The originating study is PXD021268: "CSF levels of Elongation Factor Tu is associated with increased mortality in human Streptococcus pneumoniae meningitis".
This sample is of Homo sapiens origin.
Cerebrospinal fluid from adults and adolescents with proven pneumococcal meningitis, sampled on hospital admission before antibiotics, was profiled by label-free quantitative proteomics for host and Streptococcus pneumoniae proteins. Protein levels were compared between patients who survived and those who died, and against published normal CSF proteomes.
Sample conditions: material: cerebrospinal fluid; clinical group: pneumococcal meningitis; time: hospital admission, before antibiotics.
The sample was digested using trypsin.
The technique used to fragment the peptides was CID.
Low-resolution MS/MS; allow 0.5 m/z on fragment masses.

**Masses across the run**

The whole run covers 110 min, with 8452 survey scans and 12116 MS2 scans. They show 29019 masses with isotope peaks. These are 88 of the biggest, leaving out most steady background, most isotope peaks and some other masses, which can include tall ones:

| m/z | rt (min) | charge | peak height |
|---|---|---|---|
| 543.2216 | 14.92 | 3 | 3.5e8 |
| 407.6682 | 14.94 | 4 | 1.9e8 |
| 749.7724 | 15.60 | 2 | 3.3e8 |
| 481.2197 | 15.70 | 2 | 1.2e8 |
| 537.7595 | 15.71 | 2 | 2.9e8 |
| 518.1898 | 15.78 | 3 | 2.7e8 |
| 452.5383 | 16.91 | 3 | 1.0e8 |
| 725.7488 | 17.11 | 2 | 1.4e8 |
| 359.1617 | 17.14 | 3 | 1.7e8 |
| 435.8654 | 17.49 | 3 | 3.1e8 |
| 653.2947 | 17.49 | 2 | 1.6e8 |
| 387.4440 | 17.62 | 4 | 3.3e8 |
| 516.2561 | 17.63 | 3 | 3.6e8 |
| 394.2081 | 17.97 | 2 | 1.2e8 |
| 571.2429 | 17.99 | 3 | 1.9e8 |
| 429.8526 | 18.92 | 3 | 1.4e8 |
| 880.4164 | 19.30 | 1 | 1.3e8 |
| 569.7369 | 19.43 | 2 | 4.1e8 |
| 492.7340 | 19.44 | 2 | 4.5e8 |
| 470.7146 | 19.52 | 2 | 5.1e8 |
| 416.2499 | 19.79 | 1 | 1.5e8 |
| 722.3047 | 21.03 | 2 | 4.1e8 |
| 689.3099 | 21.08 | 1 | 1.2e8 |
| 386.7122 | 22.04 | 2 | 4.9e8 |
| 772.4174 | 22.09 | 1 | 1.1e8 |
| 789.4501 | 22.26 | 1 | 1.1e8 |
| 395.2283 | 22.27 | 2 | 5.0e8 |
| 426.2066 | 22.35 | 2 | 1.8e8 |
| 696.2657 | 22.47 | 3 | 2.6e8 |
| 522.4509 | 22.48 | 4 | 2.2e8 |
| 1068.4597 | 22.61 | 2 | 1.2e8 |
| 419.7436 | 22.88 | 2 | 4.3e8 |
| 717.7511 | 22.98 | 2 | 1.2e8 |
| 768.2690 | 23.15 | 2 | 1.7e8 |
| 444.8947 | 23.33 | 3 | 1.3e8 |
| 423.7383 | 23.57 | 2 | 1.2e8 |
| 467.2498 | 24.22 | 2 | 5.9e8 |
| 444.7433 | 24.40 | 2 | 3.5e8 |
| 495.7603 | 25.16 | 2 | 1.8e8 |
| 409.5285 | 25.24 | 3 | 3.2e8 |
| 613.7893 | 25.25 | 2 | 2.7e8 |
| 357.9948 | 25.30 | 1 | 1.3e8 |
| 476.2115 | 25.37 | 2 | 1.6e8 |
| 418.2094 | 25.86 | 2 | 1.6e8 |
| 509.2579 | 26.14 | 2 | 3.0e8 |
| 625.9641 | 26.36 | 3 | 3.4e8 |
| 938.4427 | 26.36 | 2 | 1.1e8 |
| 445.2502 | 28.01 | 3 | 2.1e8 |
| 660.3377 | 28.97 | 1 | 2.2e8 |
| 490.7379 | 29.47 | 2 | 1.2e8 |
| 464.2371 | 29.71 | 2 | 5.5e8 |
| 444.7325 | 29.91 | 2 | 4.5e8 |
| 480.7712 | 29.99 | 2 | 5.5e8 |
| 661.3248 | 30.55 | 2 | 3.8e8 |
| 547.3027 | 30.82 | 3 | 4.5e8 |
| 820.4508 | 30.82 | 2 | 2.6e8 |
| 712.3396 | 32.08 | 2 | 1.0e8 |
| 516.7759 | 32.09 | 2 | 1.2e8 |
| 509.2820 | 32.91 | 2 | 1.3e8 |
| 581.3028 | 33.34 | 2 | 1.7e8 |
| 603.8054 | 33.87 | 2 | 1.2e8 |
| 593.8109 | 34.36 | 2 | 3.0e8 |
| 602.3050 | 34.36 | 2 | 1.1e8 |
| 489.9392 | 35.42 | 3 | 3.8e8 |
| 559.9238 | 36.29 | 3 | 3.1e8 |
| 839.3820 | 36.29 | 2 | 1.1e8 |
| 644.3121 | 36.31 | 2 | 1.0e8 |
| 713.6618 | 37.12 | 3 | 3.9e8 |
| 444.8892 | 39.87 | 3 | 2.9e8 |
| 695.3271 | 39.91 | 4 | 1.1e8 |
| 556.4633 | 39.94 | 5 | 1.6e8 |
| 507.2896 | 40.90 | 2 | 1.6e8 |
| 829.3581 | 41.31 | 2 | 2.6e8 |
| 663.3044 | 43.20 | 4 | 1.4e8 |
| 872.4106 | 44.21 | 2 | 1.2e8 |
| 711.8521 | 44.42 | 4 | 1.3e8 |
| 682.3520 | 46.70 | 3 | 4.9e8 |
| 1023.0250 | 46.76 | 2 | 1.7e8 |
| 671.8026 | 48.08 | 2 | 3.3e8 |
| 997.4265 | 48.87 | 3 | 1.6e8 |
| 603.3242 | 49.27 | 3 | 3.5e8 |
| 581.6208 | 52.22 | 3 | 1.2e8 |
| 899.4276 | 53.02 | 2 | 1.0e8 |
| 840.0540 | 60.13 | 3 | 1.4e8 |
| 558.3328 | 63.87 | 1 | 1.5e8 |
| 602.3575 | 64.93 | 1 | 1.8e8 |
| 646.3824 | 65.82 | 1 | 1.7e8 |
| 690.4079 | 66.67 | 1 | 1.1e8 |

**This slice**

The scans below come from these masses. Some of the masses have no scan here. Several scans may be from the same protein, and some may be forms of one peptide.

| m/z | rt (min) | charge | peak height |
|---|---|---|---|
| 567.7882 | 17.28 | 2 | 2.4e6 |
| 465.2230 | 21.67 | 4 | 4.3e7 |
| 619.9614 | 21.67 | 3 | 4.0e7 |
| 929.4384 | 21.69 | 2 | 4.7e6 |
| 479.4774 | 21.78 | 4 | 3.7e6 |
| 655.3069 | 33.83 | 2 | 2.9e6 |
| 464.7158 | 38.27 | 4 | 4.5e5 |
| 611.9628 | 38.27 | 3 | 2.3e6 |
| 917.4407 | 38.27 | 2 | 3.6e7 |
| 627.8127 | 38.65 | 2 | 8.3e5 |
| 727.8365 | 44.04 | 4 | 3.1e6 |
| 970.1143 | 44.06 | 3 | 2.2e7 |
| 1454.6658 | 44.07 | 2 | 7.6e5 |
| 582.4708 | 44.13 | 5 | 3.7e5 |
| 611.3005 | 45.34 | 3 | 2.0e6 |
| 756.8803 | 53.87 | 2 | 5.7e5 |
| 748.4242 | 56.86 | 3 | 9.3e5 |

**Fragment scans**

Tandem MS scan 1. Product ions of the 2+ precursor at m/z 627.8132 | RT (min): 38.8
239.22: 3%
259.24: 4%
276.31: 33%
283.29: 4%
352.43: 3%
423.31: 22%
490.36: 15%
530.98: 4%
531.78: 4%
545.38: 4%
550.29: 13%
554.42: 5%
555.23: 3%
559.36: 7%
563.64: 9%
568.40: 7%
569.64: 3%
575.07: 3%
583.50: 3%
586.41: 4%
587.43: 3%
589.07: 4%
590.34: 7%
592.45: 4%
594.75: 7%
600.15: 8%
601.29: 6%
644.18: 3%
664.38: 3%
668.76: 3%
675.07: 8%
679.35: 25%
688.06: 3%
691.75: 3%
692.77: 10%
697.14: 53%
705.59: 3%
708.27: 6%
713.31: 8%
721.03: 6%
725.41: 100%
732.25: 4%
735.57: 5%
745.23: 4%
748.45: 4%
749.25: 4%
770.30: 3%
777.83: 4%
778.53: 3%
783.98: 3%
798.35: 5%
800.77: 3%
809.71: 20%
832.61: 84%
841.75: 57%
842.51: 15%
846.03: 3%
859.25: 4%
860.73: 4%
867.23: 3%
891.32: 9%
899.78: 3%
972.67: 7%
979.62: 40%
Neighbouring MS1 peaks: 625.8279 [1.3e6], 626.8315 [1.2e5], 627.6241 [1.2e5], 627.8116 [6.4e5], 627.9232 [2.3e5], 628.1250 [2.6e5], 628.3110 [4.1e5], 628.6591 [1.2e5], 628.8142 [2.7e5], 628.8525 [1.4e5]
What it could be:
1. FQFPGKPGIYT [99%]
Peak labels:
* 832.61 = y8
* 979.62 = y9
* 276.31 = b2
* 423.31 = b3
* 490.36 = y9++
* 550.29 = y5
* 972.67 = b9
* 559.36 = b5-H2O
* 554.42 = y10++
* 735.57 = y7
* 283.29 = y2
* 259.24 = b2-NH3
* 705.59 = b6

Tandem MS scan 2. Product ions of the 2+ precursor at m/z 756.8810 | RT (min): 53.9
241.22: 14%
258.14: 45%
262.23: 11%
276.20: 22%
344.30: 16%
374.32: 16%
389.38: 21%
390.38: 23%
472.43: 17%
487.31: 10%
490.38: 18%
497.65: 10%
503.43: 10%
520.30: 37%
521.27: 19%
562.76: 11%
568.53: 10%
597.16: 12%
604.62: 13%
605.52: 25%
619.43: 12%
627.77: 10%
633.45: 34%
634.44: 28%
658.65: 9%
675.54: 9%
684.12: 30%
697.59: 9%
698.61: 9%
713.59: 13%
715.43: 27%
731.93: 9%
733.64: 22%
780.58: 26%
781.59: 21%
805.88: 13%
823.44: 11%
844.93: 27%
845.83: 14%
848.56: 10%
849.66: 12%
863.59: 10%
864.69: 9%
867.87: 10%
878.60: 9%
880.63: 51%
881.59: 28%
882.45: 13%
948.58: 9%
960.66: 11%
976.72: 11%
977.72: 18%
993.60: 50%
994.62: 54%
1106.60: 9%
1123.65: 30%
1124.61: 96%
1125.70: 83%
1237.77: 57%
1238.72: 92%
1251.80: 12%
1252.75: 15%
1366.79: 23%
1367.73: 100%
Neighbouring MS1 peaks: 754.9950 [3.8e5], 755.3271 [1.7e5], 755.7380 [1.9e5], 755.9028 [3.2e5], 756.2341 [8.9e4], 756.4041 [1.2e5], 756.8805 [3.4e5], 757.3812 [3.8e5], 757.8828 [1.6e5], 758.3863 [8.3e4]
What it could be:
1. FNKPFVFLMIEQ [99%]
Peak labels:
* 1124.61 = b9
* 1125.70 = b9 isotope
* 1237.77 = b10
* 880.63 = b7
* 993.60 = b8
* 520.30 = y4
* 633.45 = y5
* 1123.65 = y9
* 634.44 = b5
* 881.59 = b7 isotope
* 715.43 = b6-H2O
* 780.58 = y6
* 390.38 = b3
* 1366.79 = b11
* 276.20 = y2
* 733.64 = b6
* 389.38 = y3
* 1251.80 = y10
* 262.23 = b2
* 487.31 = b4
* 863.59 = b7-NH3
* 1106.60 = y9-NH3 or b9-H2O

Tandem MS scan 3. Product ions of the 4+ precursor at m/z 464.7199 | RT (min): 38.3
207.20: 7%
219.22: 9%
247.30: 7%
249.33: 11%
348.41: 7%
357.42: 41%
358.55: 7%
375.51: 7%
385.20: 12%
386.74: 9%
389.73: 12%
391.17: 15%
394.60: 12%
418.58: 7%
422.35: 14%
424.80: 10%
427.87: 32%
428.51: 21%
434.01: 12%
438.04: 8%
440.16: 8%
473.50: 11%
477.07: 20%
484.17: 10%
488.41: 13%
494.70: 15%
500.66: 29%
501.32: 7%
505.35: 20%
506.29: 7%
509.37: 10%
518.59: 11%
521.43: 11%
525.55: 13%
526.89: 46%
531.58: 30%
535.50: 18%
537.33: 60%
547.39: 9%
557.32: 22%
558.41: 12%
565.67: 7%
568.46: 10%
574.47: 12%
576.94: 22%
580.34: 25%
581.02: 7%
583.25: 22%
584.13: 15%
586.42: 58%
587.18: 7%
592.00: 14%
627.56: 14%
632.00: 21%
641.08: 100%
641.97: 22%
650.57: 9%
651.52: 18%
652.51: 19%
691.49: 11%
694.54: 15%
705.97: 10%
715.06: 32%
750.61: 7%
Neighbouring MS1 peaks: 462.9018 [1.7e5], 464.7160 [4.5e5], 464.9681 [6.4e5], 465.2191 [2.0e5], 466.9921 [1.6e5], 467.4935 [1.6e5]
What it could be:
1. VFSNGADLSGVTEEAPLK plus a sodium ion in place of a proton (+21.982 Da), site not determined [40%]
Peak labels:
* 641.08 = y12++
* 526.89 = y10++
* 357.42 = y3
* 715.06 = b14++
* 557.32 = y5
* 428.51 = y4
* 505.35 = b5
* 691.49 = b7 or y6-NH3
* 650.57 = b13++
* 219.22 = a2
* 506.29 = b5 isotope
* 358.55 = y3 isotope
* 247.30 = b2
* 750.61 = b15++

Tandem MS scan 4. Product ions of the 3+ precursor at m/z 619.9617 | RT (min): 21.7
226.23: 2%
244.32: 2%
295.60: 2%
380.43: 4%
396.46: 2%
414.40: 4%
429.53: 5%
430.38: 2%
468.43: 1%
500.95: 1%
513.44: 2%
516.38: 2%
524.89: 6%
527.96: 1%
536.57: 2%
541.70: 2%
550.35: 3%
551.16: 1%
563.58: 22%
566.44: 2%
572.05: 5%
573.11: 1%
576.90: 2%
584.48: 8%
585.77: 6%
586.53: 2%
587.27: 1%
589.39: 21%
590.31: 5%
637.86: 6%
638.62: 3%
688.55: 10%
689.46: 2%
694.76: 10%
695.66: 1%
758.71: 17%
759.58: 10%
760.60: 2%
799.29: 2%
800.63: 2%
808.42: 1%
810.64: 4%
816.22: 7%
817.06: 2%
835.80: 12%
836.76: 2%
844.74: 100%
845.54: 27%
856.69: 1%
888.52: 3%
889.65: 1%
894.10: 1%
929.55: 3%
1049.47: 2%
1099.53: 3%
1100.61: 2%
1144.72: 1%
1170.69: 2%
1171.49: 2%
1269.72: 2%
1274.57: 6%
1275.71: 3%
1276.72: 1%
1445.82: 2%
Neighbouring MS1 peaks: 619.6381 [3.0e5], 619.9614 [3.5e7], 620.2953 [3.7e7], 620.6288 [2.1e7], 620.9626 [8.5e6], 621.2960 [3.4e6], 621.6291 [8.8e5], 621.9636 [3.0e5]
What it could be:
1. AVGDKLPEC[Carbamidomethyl]EAVC[Carbamidomethyl]GKPK [99%]
Peak labels:
* 844.74 = y15++
* 563.58 = y15+++
* 589.39 = y5 or y10++
* 758.71 = y13++
* 835.80 = y15-H2O++
* 688.55 = y6
* 694.76 = y12++
* 584.48 = b6
* 816.22 = y14++
* 637.86 = y11++
* 585.77 = b11++
* 524.89 = y9++
* 1274.57 = y11
* 429.53 = y4
* 380.43 = y7++
* 810.64 = b8
* 1275.71 = y11 isotope
* 1099.53 = b10
* 550.35 = b10++
* 888.52 = y8
* 244.32 = y2
* 1269.72 = b12
* 689.46 = y6 isotope
* 1170.69 = b11
* 430.38 = y4 isotope
* 1100.61 = b10 isotope
* 889.65 = y8 isotope

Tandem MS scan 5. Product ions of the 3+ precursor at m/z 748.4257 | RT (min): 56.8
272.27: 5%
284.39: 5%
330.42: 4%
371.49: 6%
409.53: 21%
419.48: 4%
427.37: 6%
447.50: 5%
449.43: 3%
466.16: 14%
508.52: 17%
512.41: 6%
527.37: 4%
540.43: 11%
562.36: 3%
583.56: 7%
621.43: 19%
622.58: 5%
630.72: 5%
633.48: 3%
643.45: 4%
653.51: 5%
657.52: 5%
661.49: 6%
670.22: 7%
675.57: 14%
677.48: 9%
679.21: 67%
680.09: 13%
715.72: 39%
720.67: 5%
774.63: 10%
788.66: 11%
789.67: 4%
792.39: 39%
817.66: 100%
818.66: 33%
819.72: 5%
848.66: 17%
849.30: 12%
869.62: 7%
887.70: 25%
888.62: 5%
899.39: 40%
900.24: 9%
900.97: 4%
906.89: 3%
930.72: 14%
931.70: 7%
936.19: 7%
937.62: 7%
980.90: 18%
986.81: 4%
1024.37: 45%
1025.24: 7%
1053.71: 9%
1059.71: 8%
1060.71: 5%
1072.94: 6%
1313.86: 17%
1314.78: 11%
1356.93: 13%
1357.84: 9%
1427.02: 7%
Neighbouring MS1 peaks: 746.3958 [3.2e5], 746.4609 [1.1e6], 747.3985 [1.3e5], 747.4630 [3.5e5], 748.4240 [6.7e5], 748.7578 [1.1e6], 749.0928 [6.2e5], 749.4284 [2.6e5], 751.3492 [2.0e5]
What it could be:
1. VPSYTLILPSLELPVLHVPR [99%]
Peak labels:
* 817.66 = y7
* 679.21 = y12++
* 1024.37 = y18++
* 899.39 = y16++
* 792.39 = y14++
* 715.72 = y19+++
* 818.66 = y7 isotope
* 887.70 = b8
* 409.53 = y7++
* 621.43 = y5
* 980.90 = y17++
* 848.66 = y15++
* 508.52 = y4
* 1313.86 = b12
* 930.72 = y8
* 466.16 = y8++
* 1356.93 = y12
* 1314.78 = b12 isotope
* 774.63 = b7
* 1053.71 = b10-H2O
* 1357.84 = y12 isotope
* 677.48 = y18-H2O+++ or y18-NH3+++
* 1059.71 = y9
* 931.70 = y8 isotope
* 1427.02 = b13
* 869.62 = b8-H2O
* 1072.94 = y19++
* 661.49 = b6
* 371.49 = y3
* 888.62 = b8 isotope
* 1060.71 = y9 isotope
* 272.27 = y2
* 447.50 = b4
* 657.52 = b12++
* 720.67 = y6
* 630.72 = y11++
* 622.58 = y5 isotope
* 284.39 = b3
* 986.81 = b18++
* 643.45 = b6-H2O
* 633.48 = a6

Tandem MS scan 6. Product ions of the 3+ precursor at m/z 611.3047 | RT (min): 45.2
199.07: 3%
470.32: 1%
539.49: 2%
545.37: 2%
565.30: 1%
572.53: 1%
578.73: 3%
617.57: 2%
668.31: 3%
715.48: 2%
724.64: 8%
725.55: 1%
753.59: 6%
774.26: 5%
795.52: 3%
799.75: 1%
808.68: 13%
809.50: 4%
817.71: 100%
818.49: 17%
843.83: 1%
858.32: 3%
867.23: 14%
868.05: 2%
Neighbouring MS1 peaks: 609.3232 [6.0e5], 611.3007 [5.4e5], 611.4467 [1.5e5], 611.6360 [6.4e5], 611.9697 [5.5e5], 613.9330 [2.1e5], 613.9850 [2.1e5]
What it could be:
1. VVSVLTVVHQDWLNGK with a potassium ion in place of a proton (+37.956 Da) (unlocalised) [40%]
Peak labels:
* 817.71 = y14++
* 867.23 = y15++
* 808.68 = y14-H2O++
* 724.64 = y12++
* 774.26 = y13++
* 199.07 = b2
* 668.31 = y11++

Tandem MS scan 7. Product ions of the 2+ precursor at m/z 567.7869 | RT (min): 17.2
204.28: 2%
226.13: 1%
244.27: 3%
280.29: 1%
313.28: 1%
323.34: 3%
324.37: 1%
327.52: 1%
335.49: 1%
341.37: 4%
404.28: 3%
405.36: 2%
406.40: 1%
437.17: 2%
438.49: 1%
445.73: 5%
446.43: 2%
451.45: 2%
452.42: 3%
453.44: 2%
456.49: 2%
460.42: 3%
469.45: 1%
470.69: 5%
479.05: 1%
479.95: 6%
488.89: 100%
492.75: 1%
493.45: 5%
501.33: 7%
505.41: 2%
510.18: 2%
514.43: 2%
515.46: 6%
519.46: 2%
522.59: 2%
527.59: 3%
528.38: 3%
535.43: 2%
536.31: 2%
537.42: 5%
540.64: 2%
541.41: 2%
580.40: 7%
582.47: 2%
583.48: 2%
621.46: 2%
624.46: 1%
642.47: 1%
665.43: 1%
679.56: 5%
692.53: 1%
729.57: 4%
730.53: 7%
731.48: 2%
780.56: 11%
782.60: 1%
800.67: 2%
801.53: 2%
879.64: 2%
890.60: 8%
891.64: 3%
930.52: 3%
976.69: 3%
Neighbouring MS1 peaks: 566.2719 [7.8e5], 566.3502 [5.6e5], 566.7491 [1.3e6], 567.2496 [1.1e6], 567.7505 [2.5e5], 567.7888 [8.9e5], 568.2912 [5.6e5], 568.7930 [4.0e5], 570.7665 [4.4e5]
What it could be:
1. IAKNSAGSAMGK [55%]
Peak labels:
* 729.57 = b8
* 514.43 = b5

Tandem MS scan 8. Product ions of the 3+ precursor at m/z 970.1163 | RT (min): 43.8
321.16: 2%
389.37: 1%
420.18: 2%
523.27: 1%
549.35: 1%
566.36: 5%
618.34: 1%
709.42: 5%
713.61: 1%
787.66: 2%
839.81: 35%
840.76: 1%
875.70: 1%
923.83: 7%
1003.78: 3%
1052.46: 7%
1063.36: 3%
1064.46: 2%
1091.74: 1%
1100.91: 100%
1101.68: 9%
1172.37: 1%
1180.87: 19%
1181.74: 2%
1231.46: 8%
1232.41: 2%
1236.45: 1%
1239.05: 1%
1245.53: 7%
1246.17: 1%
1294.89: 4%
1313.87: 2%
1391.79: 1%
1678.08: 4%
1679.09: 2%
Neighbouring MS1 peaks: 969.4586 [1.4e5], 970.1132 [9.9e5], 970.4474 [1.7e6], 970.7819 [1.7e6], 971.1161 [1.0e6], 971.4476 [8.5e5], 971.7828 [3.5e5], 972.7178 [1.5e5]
What it could be:
1. C[Carbamidomethyl]C[Carbamidomethyl]VEC[Carbamidomethyl]PPC[Carbamidomethyl]PAPPVAGPSVFLFPPKPK [90%]
Peak labels:
* 1100.91 = y21++
* 839.81 = y16++
* 1180.87 = y22++
* 1231.46 = b10
* 1245.53 = y23++
* 923.83 = y18++
* 1052.46 = y20++
* 566.36 = y5
* 709.42 = b5
* 1678.08 = y16
* 1294.89 = y24++
* 1063.36 = b8
* 1003.78 = y19++
* 1313.87 = y12
* 420.18 = b3
* 1679.09 = y16 isotope
* 1232.41 = b10 isotope
* 1064.46 = b8 isotope
* 321.16 = b2

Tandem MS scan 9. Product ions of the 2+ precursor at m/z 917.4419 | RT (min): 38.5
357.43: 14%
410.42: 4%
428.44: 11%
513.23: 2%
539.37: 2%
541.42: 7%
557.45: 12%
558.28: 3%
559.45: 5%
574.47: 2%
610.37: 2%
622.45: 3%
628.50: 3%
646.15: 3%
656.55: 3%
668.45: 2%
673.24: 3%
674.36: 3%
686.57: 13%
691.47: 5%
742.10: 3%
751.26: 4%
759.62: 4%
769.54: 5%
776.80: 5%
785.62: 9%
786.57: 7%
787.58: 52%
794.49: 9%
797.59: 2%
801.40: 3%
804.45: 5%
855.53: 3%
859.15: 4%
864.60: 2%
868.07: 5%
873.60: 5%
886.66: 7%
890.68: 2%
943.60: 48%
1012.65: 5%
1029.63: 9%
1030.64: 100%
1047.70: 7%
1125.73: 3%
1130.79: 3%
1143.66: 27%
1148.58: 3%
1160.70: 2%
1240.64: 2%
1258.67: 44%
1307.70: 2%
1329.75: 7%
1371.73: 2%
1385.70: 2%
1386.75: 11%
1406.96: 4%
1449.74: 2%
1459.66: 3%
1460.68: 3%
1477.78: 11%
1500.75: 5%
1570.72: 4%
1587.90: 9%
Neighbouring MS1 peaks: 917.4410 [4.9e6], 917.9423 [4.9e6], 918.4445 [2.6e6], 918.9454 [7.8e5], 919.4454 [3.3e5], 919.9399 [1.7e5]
What it could be:
1. VFSNGADLSGVTEEAPLK [99%]
Peak labels:
* 1030.64 = y10
* 787.58 = y7
* 943.60 = y9
* 1258.67 = y12
* 1143.66 = y11
* 357.43 = y3
* 686.57 = y6
* 557.45 = y5
* 1477.78 = b15
* 1386.75 = y14
* 428.44 = y4
* 794.49 = y16++
* 1029.63 = b11-H2O
* 785.62 = y16-H2O++
* 1587.90 = y16
* 886.66 = y8
* 1047.70 = b11
* 1329.75 = y13
* 1500.75 = y15
* 1012.65 = y10-H2O
* 769.54 = y7-H2O
* 559.45 = b6-NH3
* 691.47 = b7
* 804.45 = b8
* 873.60 = b9-H2O
* 868.07 = y17++
* 410.42 = y4-H2O
* 1148.58 = b12
* 1460.68 = b15-NH3
* 1125.73 = y11-H2O
* 1130.79 = b12-H2O
* 1459.66 = b15-H2O
* 1449.74 = a15
* 1240.64 = y12-H2O
* 539.37 = y5-H2O
* 668.45 = y6-H2O

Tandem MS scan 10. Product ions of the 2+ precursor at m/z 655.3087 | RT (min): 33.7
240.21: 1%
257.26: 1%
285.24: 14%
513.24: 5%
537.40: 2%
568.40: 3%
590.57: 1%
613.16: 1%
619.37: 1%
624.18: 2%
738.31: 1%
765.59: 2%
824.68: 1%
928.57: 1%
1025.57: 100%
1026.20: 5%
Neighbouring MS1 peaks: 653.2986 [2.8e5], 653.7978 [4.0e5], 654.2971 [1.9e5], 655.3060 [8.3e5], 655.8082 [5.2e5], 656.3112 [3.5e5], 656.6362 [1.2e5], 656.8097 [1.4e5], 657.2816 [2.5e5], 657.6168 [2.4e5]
What it could be:
1. [Carbamidomethyl]-VQPYLDDFQK [35%]
Peak labels:
* 1025.57 = y8
* 285.24 = b2
* 513.24 = y8++
* 568.40 = y9-H2O++
* 537.40 = y4

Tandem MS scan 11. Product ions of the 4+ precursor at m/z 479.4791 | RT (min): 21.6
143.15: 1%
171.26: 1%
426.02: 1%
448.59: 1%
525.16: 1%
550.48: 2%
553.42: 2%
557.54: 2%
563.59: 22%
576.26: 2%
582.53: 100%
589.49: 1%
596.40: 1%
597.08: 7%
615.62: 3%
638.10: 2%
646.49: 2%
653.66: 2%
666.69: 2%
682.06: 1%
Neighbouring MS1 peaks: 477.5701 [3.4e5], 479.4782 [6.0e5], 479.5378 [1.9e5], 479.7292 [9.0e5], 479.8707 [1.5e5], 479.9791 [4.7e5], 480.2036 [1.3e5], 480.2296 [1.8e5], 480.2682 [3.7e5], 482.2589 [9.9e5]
What it could be:
1. [Carbamidomethyl]-AVGDKLPEC[Carbamidomethyl]EAVC[Carbamidomethyl]GKPK [15%]
2. AVGDKLPEC[Carbamidomethyl]E[Carbamidomethyl]AVC[Carbamidomethyl]GKPK [5%]
3. AVGDKLPEC[Carbamidomethyl]EAVC[Carbamidomethyl]GK[Carbamidomethyl]PK [5%]
Too few site-determining ions to place the modification firmly.
Peak labels, taking the likeliest candidate:
* 563.59 = y15+++
* 638.10 = y11++

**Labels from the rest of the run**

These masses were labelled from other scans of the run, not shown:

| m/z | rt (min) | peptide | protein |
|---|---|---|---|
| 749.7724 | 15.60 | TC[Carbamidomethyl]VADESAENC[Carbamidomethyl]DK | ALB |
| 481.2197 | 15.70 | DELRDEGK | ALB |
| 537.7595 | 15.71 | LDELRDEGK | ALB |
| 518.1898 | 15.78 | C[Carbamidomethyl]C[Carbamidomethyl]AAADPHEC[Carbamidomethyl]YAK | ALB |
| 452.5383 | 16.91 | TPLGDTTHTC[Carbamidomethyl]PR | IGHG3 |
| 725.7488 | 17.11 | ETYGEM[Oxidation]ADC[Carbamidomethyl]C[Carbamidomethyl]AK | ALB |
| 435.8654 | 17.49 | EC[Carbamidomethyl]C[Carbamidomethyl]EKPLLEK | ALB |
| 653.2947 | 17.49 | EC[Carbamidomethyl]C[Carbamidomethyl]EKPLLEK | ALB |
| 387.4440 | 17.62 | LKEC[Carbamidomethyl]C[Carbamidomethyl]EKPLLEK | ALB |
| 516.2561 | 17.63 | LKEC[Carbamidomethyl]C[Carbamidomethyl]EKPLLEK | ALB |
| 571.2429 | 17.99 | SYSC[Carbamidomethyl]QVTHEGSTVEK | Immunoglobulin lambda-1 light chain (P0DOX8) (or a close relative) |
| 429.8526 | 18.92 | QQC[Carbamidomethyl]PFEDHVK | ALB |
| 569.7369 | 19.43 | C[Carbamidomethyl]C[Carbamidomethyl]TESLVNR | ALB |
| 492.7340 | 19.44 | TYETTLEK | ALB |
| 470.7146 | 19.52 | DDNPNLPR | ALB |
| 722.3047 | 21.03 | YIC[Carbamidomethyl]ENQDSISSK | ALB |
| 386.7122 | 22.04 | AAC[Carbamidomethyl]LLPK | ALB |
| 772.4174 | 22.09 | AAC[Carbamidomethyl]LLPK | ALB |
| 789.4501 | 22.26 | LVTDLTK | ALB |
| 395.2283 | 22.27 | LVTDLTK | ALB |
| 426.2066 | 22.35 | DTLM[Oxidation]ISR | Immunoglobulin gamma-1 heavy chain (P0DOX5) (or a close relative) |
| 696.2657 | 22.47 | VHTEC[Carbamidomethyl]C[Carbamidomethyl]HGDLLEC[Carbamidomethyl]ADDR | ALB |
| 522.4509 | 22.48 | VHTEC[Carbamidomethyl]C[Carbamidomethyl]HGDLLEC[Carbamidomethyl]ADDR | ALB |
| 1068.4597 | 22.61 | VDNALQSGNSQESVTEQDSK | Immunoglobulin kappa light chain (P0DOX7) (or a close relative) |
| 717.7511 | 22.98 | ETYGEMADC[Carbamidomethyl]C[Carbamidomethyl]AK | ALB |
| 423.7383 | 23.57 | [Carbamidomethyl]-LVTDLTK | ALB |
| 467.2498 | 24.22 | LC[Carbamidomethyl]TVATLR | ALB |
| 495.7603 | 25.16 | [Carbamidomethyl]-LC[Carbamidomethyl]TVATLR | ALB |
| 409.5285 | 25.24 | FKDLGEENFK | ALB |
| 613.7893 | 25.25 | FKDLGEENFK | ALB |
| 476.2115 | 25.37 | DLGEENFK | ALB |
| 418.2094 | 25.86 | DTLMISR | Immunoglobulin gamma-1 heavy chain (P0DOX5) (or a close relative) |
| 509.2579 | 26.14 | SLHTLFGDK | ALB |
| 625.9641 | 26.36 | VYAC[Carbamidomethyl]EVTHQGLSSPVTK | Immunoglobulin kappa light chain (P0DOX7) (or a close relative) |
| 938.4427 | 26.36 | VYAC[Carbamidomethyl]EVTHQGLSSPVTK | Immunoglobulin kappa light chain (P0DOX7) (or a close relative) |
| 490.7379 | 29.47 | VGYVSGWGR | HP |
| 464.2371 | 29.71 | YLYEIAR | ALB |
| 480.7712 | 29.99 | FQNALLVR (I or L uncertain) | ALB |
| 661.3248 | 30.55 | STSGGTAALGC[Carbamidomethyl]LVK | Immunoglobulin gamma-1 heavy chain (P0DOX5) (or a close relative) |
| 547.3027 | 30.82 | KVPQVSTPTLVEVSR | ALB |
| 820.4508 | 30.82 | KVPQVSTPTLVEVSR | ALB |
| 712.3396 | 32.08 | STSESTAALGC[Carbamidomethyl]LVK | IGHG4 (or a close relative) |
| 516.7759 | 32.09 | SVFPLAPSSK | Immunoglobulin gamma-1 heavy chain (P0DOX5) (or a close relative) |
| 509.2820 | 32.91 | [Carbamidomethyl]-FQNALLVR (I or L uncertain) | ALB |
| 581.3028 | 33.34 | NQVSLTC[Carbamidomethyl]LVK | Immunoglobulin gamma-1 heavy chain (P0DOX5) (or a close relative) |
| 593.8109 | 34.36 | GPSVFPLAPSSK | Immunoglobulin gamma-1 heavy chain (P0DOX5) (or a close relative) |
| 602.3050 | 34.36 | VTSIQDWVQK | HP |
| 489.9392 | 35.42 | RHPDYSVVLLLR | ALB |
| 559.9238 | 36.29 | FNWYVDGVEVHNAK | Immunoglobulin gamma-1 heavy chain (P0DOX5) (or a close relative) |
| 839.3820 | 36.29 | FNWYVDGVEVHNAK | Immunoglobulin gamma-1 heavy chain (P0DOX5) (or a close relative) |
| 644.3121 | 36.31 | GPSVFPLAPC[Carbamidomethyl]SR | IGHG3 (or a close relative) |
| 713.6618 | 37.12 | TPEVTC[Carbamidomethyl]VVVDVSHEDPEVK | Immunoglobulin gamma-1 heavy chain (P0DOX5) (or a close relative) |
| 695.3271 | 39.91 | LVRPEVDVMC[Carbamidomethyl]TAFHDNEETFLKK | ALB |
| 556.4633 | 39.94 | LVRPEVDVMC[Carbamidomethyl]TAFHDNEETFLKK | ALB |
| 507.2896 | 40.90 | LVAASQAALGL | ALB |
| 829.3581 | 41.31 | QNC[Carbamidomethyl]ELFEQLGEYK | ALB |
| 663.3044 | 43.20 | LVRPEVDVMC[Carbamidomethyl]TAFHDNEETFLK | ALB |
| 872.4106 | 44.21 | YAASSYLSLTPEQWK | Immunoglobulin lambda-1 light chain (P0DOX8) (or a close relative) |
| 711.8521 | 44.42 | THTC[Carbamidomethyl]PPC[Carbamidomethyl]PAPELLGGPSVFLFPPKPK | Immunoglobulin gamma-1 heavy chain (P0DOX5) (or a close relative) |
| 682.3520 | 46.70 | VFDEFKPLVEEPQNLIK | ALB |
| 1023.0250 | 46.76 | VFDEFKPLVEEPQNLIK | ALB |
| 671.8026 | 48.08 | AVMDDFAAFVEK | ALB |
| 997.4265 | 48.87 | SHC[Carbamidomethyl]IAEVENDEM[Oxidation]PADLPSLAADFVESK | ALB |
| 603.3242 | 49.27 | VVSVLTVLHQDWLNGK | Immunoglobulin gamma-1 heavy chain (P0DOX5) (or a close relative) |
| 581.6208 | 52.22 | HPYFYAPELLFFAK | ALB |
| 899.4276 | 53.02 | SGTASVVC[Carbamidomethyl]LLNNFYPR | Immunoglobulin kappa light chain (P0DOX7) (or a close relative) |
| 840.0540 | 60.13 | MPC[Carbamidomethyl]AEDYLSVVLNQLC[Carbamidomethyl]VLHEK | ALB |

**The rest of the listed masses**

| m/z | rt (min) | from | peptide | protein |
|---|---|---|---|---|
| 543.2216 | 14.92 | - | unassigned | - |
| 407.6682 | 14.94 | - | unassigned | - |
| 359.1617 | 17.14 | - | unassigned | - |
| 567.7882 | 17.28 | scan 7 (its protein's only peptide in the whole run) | IAKNSAGSAMGK (uncertain) | HMCN2, if the peptide is right (rests on one peptide) |
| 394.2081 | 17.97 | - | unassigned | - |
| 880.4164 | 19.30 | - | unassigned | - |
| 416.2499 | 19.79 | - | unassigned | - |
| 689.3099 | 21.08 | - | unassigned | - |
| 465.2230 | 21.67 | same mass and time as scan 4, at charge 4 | AVGDKLPEC[Carbamidomethyl]EAVC[Carbamidomethyl]GKPK | HP (or a close relative) |
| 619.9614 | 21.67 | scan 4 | AVGDKLPEC[Carbamidomethyl]EAVC[Carbamidomethyl]GKPK | HP (or a close relative) |
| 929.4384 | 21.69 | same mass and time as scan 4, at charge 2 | AVGDKLPEC[Carbamidomethyl]EAVC[Carbamidomethyl]GKPK | HP (or a close relative) |
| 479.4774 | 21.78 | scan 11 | [Carbamidomethyl]-AVGDKLPEC[Carbamidomethyl]EAVC[Carbamidomethyl]GKPK (only a guess) | HP (or a close relative), if the peptide is right |
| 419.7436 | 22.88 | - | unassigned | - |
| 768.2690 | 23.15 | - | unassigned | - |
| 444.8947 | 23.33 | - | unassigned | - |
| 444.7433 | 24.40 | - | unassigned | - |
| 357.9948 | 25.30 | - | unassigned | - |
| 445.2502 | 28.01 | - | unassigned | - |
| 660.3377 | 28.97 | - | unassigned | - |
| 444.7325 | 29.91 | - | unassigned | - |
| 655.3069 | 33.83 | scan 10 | [Carbamidomethyl]-VQPYLDDFQK (only a guess) | APOA1, if the peptide is right |
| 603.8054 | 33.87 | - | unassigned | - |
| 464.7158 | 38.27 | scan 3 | VFSNGADLSGVTEEAPLK + a sodium ion in place of a proton (+21.982 Da) (site open) (only a guess) | SERPINA1, if the peptide is right |
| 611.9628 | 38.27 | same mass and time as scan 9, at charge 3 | VFSNGADLSGVTEEAPLK | SERPINA1 |
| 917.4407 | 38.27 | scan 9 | VFSNGADLSGVTEEAPLK | SERPINA1 |
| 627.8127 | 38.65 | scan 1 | FQFPGKPGIYT | APOB |
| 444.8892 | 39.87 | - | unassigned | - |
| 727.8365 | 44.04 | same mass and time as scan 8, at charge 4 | C[Carbamidomethyl]C[Carbamidomethyl]VEC[Carbamidomethyl]PPC[Carbamidomethyl]PAPPVAGPSVFLFPPKPK | IGHG2 |
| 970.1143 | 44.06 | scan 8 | C[Carbamidomethyl]C[Carbamidomethyl]VEC[Carbamidomethyl]PPC[Carbamidomethyl]PAPPVAGPSVFLFPPKPK | IGHG2 |
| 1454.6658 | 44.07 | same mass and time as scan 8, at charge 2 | C[Carbamidomethyl]C[Carbamidomethyl]VEC[Carbamidomethyl]PPC[Carbamidomethyl]PAPPVAGPSVFLFPPKPK | IGHG2 |
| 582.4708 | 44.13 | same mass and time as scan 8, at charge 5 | C[Carbamidomethyl]C[Carbamidomethyl]VEC[Carbamidomethyl]PPC[Carbamidomethyl]PAPPVAGPSVFLFPPKPK | IGHG2 |
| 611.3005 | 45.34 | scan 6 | VVSVLTVVHQDWLNGK with a potassium ion in place of a proton (+37.956 Da); the site is not settled (only a guess) | IGHG2, if the peptide is right |
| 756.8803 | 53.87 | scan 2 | FNKPFVFLMIEQ | SERPINA1 |
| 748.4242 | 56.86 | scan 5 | VPSYTLILPSLELPVLHVPR | APOB |
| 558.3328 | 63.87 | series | probably an ethoxylated polymer, one of a series 44.026 Da apart in neutral mass | - |
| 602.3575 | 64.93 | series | probably an ethoxylated polymer, one of a series 44.026 Da apart in neutral mass | - |
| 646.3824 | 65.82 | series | probably an ethoxylated polymer, one of a series 44.026 Da apart in neutral mass | - |
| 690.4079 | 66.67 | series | probably an ethoxylated polymer, one of a series 44.026 Da apart in neutral mass | - |

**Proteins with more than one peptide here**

- Scans 1 and 5: 2 peptides of Apolipoprotein B-100 (APOB, P04114). These scans cover residues 3292-3311 and 4202-4212 of its 4563 residues.
- Scans 2 and 9: 2 peptides of Alpha-1-antitrypsin (SERPINA1, P01009). These scans cover residues 335-352 and 390-401 of its 418 residues. Scan 3 may belong here too.